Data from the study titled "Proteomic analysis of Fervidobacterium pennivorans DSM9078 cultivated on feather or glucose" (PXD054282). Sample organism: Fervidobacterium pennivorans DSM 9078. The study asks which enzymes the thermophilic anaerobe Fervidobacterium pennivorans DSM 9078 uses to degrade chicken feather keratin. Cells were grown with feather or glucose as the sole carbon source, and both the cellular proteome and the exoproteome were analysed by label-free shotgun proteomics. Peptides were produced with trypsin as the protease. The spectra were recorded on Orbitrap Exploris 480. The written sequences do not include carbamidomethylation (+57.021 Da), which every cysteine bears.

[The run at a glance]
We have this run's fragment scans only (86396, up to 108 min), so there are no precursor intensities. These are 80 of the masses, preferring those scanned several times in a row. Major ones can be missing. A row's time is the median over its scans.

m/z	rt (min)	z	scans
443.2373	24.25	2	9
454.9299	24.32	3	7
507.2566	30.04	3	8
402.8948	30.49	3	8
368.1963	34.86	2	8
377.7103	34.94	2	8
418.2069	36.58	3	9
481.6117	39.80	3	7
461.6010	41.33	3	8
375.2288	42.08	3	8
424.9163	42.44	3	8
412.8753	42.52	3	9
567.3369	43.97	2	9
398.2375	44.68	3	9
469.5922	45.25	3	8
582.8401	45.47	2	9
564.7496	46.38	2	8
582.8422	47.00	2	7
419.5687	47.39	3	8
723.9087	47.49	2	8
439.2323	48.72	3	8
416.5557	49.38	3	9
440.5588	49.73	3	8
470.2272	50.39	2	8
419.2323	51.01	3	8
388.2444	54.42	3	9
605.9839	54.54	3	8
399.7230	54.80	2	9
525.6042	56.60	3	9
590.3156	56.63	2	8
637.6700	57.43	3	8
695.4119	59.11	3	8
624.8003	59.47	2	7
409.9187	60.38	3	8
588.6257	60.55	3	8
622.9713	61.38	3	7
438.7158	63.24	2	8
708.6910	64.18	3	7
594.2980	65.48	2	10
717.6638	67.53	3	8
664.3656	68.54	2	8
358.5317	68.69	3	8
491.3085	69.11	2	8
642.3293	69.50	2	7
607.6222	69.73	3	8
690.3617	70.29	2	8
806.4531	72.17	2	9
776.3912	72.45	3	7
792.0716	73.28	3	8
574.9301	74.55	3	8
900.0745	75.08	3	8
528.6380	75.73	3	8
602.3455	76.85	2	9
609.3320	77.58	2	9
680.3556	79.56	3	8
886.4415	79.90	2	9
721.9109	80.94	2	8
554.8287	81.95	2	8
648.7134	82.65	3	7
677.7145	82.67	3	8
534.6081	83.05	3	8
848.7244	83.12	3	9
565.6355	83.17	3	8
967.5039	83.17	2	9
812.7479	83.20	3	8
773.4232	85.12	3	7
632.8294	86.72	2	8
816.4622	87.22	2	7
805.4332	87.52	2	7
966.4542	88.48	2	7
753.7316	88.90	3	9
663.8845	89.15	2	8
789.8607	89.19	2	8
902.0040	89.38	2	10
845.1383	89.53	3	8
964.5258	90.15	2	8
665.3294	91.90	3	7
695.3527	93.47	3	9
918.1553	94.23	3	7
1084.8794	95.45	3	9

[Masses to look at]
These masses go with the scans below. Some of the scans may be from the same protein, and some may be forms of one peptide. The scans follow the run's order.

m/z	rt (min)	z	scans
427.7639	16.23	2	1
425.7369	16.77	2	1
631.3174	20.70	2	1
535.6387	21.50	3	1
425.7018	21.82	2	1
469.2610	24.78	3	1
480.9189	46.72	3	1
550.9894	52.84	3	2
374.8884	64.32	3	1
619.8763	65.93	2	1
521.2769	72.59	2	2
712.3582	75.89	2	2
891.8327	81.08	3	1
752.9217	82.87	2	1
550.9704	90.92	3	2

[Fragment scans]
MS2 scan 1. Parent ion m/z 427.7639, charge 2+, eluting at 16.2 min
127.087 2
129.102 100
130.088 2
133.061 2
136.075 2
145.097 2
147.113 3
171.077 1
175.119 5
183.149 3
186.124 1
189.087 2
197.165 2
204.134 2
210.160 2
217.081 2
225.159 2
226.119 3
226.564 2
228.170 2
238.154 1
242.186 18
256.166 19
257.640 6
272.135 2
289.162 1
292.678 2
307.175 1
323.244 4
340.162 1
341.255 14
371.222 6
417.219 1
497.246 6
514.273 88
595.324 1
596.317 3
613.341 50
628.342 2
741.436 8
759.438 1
Leading candidate: IKVPQNR (confidence 0.99)
Explained peaks: y1 175.119; b2-NH3 225.159; internal PQ 226.119; internal KV 228.170; b2 242.186; y4++ 257.640; y2-NH3 272.135; y2 289.162; y5++ 307.175; b3-H2O 323.244; internal PQN 340.162; b3 341.255; y6++ 371.222; y3 417.219; y4-NH3 497.246; y4 514.273; y5-NH3 596.317; y5 613.341; y6 741.436

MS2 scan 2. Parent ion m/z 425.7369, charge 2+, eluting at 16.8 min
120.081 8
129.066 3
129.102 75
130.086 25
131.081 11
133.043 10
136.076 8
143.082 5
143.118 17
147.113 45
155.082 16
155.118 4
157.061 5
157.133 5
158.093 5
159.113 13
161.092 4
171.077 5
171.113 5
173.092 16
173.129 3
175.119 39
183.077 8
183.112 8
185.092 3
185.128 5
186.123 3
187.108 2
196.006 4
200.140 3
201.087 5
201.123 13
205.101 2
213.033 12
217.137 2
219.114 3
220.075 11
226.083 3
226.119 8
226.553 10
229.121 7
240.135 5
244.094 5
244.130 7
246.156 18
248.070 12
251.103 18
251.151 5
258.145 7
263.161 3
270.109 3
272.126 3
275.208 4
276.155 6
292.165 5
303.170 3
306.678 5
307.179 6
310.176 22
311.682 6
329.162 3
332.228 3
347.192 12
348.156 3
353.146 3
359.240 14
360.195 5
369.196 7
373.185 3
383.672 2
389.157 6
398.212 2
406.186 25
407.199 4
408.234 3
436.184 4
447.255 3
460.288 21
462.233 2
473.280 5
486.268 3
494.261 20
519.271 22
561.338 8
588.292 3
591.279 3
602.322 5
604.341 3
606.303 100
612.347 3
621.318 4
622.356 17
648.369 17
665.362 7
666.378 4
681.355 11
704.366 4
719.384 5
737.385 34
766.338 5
Leading candidate: LDKFAEK (confidence 0.95)
Explained peaks: F immonium 120.081; y1-H2O 129.102; y1-NH3 130.086; y1 147.113; a2 201.123; b2 229.121; b4-NH3++ 244.130; y2-H2O 258.145; y2 276.155; y5-NH3++ 303.170; y5++ 311.682; y3 347.192; internal FAE 348.156; y6++ 369.196; internal DKFA 462.233; b4-H2O 486.268; y4 494.261; y5-H2O 604.341; y5 622.356; b6 704.366; y6 737.385

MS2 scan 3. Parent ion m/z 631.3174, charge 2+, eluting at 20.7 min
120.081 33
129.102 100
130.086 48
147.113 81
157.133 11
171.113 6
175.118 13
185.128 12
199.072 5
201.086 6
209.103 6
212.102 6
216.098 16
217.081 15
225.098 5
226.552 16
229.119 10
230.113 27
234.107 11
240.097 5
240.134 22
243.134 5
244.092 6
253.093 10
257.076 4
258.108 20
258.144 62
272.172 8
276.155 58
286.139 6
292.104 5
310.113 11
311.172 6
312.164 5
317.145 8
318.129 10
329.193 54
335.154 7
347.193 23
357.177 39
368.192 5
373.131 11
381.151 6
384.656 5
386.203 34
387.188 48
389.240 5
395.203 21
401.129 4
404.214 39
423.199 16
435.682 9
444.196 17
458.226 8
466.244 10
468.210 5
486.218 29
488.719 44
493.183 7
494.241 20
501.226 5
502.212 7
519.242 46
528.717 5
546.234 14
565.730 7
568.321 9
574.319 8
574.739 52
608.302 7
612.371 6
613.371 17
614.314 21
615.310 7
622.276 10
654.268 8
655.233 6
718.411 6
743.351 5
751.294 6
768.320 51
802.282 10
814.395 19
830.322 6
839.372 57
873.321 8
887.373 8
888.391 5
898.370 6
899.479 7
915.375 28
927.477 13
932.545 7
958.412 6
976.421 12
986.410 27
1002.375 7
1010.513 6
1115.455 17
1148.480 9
Leading candidate: IAEKEEGGITQS (confidence 0.65); alternatively something else (confidence 0.35)
Explained peaks: a2 157.133; b2 185.128; y2-H2O 216.098; y2-NH3 217.081; y2 234.107; y3-H2O 317.145; y3-NH3 318.129; y3 335.154; b8 814.395; a9 899.479; b9 927.477; b10-H2O 1010.513

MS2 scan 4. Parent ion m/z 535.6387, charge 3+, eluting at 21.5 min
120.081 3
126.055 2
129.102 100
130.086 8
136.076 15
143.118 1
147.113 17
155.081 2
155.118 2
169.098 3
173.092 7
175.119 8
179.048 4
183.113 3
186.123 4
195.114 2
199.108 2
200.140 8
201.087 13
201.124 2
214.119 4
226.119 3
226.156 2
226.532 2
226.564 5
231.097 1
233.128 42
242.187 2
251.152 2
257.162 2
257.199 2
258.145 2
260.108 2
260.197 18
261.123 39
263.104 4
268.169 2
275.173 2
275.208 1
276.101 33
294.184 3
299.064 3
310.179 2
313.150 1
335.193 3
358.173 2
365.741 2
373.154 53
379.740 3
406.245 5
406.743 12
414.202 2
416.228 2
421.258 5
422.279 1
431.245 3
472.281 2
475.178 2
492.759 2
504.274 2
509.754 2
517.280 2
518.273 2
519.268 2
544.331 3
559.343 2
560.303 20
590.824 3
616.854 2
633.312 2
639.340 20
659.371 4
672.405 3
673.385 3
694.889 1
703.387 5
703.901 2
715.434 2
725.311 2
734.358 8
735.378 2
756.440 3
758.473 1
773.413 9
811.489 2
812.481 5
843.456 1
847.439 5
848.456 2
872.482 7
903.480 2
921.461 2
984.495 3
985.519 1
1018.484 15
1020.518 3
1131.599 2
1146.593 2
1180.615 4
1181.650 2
Leading candidate: AKKPPVHITEEDLK (confidence 0.99)
Explained peaks: y1-H2O 129.102; y1-NH3 130.086; y1 147.113; b2-NH3 183.113; b2 200.140; y2-H2O 242.187; y2 260.197; b7++ 379.740; y8++ 492.759; y4 504.274; y10++ 590.824; y5 633.312; y11++ 639.340; y12++ 703.387; y6 734.358; b7 758.473; y7 847.439; y8 984.495; y10 1180.615

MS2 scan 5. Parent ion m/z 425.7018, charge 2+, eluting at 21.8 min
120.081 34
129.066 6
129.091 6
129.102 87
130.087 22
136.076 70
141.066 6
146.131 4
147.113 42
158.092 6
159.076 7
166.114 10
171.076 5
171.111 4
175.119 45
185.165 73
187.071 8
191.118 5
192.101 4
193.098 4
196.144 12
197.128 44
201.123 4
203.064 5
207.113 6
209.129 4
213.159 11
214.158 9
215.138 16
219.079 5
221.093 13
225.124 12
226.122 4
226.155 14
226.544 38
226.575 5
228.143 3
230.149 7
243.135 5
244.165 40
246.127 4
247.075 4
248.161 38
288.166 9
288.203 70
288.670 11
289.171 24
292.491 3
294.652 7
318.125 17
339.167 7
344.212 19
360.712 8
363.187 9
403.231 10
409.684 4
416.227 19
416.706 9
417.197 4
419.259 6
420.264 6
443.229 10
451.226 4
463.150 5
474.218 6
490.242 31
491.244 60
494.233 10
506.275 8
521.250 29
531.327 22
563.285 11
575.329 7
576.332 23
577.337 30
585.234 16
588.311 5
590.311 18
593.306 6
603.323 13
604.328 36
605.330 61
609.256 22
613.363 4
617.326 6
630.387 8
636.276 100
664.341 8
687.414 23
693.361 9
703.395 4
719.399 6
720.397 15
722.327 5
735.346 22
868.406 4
Leading candidate: QLDMDTK (confidence 0.90)
Explained peaks: y1-H2O 129.102; y1-NH3 130.087; y1 147.113; a2 214.158; b2-NH3 225.124; y2-H2O 230.149; y2 248.161; b3-H2O 339.167; y3 363.187; y4 494.233; b5-H2O 585.234; y5 609.256
Probable second peptide in the scan: YGVKDIR, 2+, precursor 425.74. Ions: y1 175.119; b2 221.093; y2 288.203; y3 403.231; y4 531.327; b5 563.285; y6 687.414

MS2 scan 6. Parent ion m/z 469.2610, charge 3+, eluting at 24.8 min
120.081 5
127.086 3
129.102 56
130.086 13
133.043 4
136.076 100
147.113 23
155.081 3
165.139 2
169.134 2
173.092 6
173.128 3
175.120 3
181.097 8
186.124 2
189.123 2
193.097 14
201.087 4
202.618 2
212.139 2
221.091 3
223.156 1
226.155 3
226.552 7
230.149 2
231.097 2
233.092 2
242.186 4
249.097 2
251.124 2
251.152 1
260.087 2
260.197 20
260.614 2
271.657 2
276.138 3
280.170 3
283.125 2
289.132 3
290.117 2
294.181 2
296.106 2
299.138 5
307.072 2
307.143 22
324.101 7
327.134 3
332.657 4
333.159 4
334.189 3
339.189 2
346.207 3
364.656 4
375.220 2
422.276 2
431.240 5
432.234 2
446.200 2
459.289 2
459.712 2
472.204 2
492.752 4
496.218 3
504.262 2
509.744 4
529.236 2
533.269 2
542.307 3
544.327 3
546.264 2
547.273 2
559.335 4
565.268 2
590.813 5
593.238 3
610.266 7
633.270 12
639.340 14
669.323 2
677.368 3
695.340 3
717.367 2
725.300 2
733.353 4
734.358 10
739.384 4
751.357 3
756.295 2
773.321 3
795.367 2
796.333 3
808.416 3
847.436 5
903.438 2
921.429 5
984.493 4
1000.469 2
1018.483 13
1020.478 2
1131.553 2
Compared with scan 4, this peptide measures about 199.13 Da lighter. Shared peaks include scan 4's y2, y4, y6, y7, y8, y8++, y10++ and y11++. Moved by the same mass, divided by the ion's charge: scan 4's b7 to 559.335 (b5 here), b7++ to 280.170 (b5++ here).
Leading candidate: KPPVHITEEDLK (confidence 0.99)
Explained peaks: y1-H2O 129.102; y1-NH3 130.086; y1 147.113; b2 226.155; y2-H2O 242.186; y2 260.197; b5-NH3++ 271.657; b5++ 280.170; internal PPV 294.181; internal PVH 334.189; y3 375.220; b4 422.276; internal PPVH 431.240; y8++ 492.752; y4 504.262; b5-NH3 542.307; internal PPVHI 544.327; b5 559.335; y10++ 590.813; y11++ 639.340; y6 734.358; y7 847.436; y8 984.493

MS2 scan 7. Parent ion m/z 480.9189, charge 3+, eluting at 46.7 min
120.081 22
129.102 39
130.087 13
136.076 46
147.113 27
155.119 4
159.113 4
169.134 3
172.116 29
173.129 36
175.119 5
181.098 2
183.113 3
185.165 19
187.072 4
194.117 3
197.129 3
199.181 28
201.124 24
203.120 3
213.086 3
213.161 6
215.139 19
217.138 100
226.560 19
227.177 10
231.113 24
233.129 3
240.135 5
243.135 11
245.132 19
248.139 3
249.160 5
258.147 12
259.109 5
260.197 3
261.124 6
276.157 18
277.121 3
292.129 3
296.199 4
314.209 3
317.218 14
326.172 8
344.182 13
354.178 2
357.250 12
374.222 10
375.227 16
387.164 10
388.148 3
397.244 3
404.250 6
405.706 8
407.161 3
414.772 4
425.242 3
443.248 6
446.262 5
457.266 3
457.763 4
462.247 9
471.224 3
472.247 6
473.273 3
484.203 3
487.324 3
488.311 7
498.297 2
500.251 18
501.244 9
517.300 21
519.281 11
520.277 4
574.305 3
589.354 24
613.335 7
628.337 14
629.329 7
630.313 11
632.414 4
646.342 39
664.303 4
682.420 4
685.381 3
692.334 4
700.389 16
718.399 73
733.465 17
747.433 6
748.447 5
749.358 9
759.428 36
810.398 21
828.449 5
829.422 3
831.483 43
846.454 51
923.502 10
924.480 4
Leading candidate: QFEILYQDKEK (confidence 0.99)
Explained peaks: F immonium 120.081; y1-H2O 129.102; y1-NH3 130.087; Y immonium 136.076; y1 147.113; y3-NH3++ 194.117; a2 248.139; y2-H2O 258.147; b2-NH3 259.109; y2 276.157; b3-H2O 387.164; b3-NH3 388.148; y3 404.250; y6++ 405.706; internal YQD 407.161; y7++ 462.247; b4-H2O 500.251; y4 519.281; y9-H2O++ 574.305; b5-H2O 613.335; y5-H2O 629.329; y5-NH3 630.313; y6 810.398; y7 923.502
Probable second peptide in the scan: LSIEAEGLK, 2+, precursor 480.28. Ions: b2 201.124; y2 260.197; b3 314.209; y3 317.218; y4 446.262; y5 517.300; y6 646.342; y7 759.428

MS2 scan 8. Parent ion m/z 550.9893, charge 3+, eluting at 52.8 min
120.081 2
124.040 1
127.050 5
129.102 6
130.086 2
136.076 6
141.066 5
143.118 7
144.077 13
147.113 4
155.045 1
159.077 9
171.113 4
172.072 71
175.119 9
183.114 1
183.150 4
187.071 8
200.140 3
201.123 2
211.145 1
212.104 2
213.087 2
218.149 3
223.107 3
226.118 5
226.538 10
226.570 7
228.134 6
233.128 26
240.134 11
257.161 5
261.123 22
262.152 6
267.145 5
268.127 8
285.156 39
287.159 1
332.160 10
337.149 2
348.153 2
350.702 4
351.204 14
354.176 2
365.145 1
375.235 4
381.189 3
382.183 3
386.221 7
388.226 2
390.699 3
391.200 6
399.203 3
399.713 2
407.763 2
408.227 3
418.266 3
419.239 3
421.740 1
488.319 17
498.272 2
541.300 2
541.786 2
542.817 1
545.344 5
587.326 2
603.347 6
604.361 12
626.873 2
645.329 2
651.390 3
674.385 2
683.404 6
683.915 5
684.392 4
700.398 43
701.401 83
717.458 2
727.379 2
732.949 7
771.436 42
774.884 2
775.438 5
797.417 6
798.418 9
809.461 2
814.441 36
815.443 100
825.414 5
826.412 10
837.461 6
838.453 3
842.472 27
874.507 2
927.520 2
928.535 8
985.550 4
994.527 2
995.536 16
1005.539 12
Leading candidate: GEVLRPGQPISVSLAK (confidence 0.90)
Explained peaks: y1-H2O 129.102; y1-NH3 130.086; y1 147.113; a2 159.077; b2 187.071; y2-H2O 200.140; y2-NH3 201.123; y2 218.149; b3-H2O 268.127; y8++ 407.763; y4 418.266; b8++ 419.239; y6 604.361; y12++ 626.873; y13++ 683.404; y7 717.458; y14++ 732.949; a8 809.461; b8 837.461
Probable second peptide in the scan: NGINPDLLSR, 2+, precursor 549.80. Ions: b2 172.072; y1 175.119; y2 262.152; b3 285.156; y3 375.235; y4 488.319; y5 603.347; y6 700.398; y7 814.441; y8 927.520

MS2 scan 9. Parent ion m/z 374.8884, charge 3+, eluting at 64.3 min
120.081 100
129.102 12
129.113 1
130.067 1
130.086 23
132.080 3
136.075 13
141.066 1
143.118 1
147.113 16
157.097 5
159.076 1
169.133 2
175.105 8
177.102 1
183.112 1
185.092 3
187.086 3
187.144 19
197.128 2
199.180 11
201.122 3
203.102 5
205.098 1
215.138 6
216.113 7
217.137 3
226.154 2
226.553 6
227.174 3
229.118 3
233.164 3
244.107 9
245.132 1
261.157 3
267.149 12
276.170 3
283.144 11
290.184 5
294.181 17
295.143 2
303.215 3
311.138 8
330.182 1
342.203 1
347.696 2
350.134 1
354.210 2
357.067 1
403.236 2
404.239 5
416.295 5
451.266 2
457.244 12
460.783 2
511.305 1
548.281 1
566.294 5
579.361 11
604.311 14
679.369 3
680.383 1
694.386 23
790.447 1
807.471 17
Leading candidate: TTLLDYIRK (confidence 0.99)
Explained peaks: y1-H2O 129.102; R immonium 129.113; y1-NH3 130.086; Y immonium 136.075; y1 147.113; a2 175.105; b2-H2O 185.092; b2 203.102; y4++ 290.184; y2 303.215; internal LLD 342.203; y5++ 347.696; y6++ 404.239; y3 416.295; y7++ 460.783; y8++ 511.305; internal DYIR 548.281; y4 579.361; y5 694.386; y6-NH3 790.447; y6 807.471

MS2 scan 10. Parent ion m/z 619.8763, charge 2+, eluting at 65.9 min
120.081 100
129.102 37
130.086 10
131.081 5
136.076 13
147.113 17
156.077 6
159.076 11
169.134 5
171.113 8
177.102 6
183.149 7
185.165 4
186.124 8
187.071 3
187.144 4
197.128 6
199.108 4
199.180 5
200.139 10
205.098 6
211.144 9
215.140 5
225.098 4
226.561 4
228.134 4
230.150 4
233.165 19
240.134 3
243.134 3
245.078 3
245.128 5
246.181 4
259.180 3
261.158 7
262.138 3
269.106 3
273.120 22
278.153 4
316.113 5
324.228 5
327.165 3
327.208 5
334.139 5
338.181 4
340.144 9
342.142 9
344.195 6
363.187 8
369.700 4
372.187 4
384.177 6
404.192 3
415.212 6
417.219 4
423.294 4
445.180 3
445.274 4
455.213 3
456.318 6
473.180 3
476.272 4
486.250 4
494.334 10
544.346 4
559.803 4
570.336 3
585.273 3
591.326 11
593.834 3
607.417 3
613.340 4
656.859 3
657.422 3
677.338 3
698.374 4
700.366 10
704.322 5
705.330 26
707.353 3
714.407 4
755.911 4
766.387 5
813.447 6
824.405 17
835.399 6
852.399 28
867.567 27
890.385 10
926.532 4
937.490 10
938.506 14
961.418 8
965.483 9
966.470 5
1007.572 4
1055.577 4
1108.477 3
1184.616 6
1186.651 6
Leading candidate: SANVPIIVAINK (confidence 0.99)
Explained peaks: y1-H2O 129.102; y1-NH3 130.086; a2 131.081; y1 147.113; b2 159.076; y2 261.158; b3 273.120; a4 344.195; b4 372.187; y4 445.274; y5 544.346; y8 867.567

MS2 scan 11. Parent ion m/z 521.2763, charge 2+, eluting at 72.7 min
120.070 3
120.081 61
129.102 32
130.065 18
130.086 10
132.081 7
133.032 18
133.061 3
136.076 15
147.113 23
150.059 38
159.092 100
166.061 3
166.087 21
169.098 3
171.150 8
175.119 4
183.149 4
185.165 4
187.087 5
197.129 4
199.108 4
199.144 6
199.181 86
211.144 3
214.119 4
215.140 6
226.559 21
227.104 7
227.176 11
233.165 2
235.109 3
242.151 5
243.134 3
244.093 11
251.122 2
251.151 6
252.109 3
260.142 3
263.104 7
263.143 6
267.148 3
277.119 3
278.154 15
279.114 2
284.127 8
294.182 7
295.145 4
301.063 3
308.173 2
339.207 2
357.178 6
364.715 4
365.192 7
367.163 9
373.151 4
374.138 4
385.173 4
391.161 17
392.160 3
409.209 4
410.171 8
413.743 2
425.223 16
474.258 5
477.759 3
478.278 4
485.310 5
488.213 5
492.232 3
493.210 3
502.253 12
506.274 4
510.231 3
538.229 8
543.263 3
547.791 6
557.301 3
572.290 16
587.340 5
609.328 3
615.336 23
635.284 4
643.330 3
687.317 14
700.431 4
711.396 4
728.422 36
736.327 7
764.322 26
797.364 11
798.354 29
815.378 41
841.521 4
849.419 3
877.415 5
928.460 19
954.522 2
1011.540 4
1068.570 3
Leading candidate: IIQDFFMK (confidence 0.99)
Explained peaks: F immonium 120.081; y1-H2O 129.102; y1-NH3 130.086; y1 147.113; a2 199.181; b2 227.176; y2-H2O 260.142; y2 278.154; internal IQD 357.178; internal QDF 391.161; internal DFF 410.171; y3 425.223; internal QDFF 538.229; y4 572.290; y5 687.317; y6-H2O 797.364; y6-NH3 798.354; y6 815.378; y7 928.460

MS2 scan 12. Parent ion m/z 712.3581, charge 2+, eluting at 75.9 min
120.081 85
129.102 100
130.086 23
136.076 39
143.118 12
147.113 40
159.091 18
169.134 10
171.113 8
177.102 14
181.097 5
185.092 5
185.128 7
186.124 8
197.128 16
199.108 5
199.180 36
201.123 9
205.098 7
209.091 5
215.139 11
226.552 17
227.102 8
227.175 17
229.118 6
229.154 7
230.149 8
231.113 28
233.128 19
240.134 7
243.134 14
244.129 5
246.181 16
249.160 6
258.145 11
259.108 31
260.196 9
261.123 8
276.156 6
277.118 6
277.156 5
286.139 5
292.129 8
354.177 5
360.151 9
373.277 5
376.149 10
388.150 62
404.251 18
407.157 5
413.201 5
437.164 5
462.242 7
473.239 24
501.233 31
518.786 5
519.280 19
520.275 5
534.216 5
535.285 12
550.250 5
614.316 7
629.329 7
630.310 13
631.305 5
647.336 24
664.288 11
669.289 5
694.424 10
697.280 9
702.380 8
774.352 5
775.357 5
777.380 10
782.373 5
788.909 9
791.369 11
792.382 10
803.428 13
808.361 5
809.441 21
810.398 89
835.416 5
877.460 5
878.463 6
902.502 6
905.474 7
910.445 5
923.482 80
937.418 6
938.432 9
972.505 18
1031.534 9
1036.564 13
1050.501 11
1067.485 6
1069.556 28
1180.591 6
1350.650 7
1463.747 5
Compared with scan 7, this peptide measures about 17.03 Da lighter. Recurring here: that scan's y1, y2, y3, y4, y6, y7 and y7++.
Leading candidate: (pyro)-QFEILYQDKEK (confidence 0.99)
Explained peaks: F immonium 120.081; y1-H2O 129.102; y1-NH3 130.086; Y immonium 136.076; y1 147.113; internal IL-CO 199.180; internal EI-CO 215.139; internal IL 227.175; a2 231.113; internal EI 243.134; internal DK 244.129; internal LY-CO 249.160; y2-H2O 258.145; b2 259.108; y2 276.156; internal FE 277.118; internal LY 277.156; internal YQ 292.129; b3 388.150; y3 404.251; internal YQD 407.157; y7++ 462.242; a4 473.239; b4 501.233; y8++ 518.786; y4 519.280; b5 614.316; y5-H2O 629.329; y5-NH3 630.310; y5 647.336; b6 777.380; y6-H2O 792.382; y6 810.398; y7-H2O 905.474; y7 923.482; y8 1036.564

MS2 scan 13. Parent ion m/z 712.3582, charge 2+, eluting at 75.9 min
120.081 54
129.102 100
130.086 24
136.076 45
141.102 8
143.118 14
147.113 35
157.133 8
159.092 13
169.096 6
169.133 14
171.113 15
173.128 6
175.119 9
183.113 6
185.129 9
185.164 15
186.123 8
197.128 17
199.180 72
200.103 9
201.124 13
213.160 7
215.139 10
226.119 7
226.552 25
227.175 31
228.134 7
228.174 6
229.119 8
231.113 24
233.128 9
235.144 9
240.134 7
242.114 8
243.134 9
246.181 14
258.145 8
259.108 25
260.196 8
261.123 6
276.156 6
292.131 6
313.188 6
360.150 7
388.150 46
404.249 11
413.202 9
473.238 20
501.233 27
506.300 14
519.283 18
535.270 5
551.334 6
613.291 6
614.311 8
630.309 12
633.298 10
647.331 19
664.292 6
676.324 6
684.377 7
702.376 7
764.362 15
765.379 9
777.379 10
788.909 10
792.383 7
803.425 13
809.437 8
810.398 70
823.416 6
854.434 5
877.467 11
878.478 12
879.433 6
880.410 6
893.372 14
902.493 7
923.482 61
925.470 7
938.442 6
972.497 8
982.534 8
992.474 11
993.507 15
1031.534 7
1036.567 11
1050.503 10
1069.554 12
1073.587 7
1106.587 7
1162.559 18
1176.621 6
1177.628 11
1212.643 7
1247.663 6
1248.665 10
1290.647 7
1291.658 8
The same precursor as scan 12 and at about the same time. The peaks in common include scan 12's y1, y2, y3, y4, y5, y6, y7 and y8.
Leading candidate: (pyro)-QFEILYQDKEK (confidence 0.99)
Explained peaks: F immonium 120.081; y1-H2O 129.102; y1-NH3 130.086; Y immonium 136.076; y1 147.113; a2 231.113; y2-H2O 258.145; b2 259.108; y2 276.156; a3 360.150; b3 388.150; y3 404.249; a4 473.238; b4 501.233; y4 519.283; b5 614.311; y5-NH3 630.309; y5 647.331; b6 777.379; y6-H2O 792.383; y6 810.398; y7 923.482; y8 1036.567

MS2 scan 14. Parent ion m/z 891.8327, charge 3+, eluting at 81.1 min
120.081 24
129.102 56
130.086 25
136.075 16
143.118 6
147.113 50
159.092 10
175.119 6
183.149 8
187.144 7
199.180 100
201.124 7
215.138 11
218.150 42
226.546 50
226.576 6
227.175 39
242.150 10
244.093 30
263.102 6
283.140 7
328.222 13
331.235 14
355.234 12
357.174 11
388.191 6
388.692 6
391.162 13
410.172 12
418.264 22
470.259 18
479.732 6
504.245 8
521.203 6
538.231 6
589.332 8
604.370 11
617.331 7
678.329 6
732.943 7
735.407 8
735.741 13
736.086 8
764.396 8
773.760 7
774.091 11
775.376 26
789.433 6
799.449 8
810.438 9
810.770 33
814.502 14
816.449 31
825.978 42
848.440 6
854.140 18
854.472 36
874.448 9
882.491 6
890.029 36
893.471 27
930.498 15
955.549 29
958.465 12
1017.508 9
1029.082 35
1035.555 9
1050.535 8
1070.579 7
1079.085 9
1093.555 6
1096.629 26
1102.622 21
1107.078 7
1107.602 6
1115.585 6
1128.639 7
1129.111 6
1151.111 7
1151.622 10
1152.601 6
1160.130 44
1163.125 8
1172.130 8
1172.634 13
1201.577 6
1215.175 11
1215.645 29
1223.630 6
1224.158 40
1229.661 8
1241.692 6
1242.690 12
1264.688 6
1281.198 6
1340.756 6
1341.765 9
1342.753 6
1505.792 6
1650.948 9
Against scan 8, the neutral mass is about 1022.53 Da heavier. The peaks in common include that scan's y1, y2, y4, y6 and y14++. Moved by the same mass, divided by the ion's charge: that scan's b8++ to 930.498 (b16++ here).
Leading candidate: IIQDFFMKGEVLRPGQPISVSLAK (confidence 0.99)
Explained peaks: F immonium 120.081; y1-H2O 129.102; y1-NH3 130.086; y1 147.113; a2 199.180; y2-NH3 201.124; y2 218.150; b2 227.175; internal IQ 242.150; internal QD 244.093; internal DF 263.102; internal PGQ 283.140; y3 331.235; b3 355.234; internal IQD 357.174; internal QDF 391.162; internal DFF 410.172; y4 418.264; b4 470.259; internal IQDF 504.245; internal QDFF 538.231; a5 589.332; y6 604.370; b5 617.331; y14++ 732.943; b6 764.396; y21+++ 773.760; y21+++ M+1 774.091; b13++ 789.433; y8 814.502; y16++ 825.978; y23+++ 854.140; y23+++ M+1 854.472; y17++ 890.029; b16++ 930.498; y18++ 955.549; y19++ 1029.082; b18++ 1035.555; b19-NH3++ 1070.579; b19++ 1079.085; y11 1096.629; y20++ 1102.622; y21-H2O++ 1151.111; y21-NH3++ 1151.622; y21++ 1160.130; b21-H2O++ 1163.125; b21++ 1172.130; b21++ M+1 1172.634; y22-NH3++ 1215.645; y22++ 1224.158; y16 1650.948

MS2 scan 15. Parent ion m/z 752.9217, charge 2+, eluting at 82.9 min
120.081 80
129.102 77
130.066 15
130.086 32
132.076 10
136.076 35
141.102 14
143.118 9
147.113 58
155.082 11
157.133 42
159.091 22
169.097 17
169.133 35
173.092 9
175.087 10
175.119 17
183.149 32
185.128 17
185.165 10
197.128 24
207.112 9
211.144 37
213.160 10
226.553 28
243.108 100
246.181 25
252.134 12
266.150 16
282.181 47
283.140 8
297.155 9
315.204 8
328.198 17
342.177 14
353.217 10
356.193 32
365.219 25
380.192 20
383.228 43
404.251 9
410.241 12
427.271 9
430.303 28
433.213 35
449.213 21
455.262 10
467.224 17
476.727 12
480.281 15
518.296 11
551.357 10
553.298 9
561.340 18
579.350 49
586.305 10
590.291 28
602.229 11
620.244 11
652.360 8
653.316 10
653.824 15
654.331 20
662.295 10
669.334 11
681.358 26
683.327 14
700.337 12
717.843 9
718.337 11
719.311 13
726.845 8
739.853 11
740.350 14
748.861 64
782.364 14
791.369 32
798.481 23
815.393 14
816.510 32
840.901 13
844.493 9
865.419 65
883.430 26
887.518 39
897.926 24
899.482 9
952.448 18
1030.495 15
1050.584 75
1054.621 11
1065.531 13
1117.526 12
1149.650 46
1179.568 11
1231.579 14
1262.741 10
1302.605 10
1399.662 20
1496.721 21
Leading candidate: NGALVFEGKLESLK (confidence 0.55); alternatively something else (confidence 0.45)
Explained peaks: F immonium 120.081; y1-H2O 129.102; y1-NH3 130.086; y1 147.113; b3 243.108; a4 328.198; b4 356.193; b5 455.262; y9 1050.584; y10 1149.650; y11 1262.741

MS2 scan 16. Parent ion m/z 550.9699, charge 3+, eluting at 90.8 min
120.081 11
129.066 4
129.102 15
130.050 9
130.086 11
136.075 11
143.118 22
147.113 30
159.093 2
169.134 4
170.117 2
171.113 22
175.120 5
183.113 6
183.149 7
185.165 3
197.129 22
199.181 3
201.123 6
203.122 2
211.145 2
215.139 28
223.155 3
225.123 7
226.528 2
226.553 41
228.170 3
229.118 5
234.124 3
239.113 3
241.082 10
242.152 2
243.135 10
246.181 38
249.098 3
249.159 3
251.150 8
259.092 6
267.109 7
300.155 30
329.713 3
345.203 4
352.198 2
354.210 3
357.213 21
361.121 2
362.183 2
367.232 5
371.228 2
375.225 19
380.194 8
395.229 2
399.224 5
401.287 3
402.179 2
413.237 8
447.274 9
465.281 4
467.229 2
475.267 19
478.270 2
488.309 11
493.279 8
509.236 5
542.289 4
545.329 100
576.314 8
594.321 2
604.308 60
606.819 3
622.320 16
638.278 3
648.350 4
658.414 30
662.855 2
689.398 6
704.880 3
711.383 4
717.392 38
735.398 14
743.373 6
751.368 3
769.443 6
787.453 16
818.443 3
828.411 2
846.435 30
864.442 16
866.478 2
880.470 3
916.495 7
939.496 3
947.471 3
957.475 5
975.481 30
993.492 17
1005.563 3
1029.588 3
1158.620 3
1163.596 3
Leading candidate: ELLHELEELGIEVK (confidence 0.99)
Explained peaks: y1-H2O 129.102; y1-NH3 130.086; internal LG-CO 143.118; y1 147.113; internal LG 171.113; internal EV-CO 201.123; a2 215.139; internal LH-CO 223.155; b2-H2O 225.123; y2-H2O 228.170; internal EV 229.118; internal HE-CO 239.113; internal EE-H2O 241.082; b2 243.135; y2 246.181; internal HE-H2O 249.098; internal LH 251.150; internal EE 259.092; internal HE 267.109; internal ELG 300.155; y6++ 329.713; y3-H2O 357.213; internal LHE-H2O 362.183; y3 375.225; internal LHE 380.194; internal GIEV 399.224; internal ELGI 413.237; a4 465.281; b4-H2O 475.267; y4 488.309; b4 493.279; internal HELE 509.236; y5 545.329; a5 594.321; b5-H2O 604.308; b5 622.320; y11++ 648.350; y6 658.414; y12++ 704.880; b6-H2O 717.392; b6 735.398; y7-H2O 769.443; y7 787.453; b7-H2O 846.435; b7 864.442; y8 916.495; b8-H2O 975.481; b8 993.492; y9 1029.588; y10 1158.620; b10 1163.596

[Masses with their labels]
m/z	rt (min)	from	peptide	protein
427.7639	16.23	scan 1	IKVPQNR	infB
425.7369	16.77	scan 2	LDKFAEK	infB
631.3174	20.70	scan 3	IAEKEEGGITQS (uncertain)	infB, if the peptide is right
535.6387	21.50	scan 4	AKKPPVHITEEDLK	infB
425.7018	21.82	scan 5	QLDMDTK	infB
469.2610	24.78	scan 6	KPPVHITEEDLK	infB
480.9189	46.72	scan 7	QFEILYQDKEK	infB
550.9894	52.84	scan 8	GEVLRPGQPISVSLAK	infB
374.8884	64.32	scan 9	TTLLDYIRK	infB
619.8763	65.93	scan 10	SANVPIIVAINK	infB
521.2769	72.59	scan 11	IIQDFFMK	infB
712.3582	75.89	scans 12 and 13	(pyro)-QFEILYQDKEK	infB
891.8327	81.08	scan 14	IIQDFFMKGEVLRPGQPISVSLAK	infB
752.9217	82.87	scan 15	NGALVFEGKLESLK (uncertain)	a variant or close relative of infB, if the peptide is right
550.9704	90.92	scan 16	ELLHELEELGIEVK	infB

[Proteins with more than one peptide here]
- Scans 1, 2, 4, 5, 6, 7, 8, 9, 10, 11, 12, 13, 14 and 16: 12 peptides of Translation initiation factor IF-2 (infB, H9UEB1). These scans cover residues 12-32, 75-126, 159-169, 188-196 and 271-282 of its 684 residues. Scans 3 and 15 may belong here too.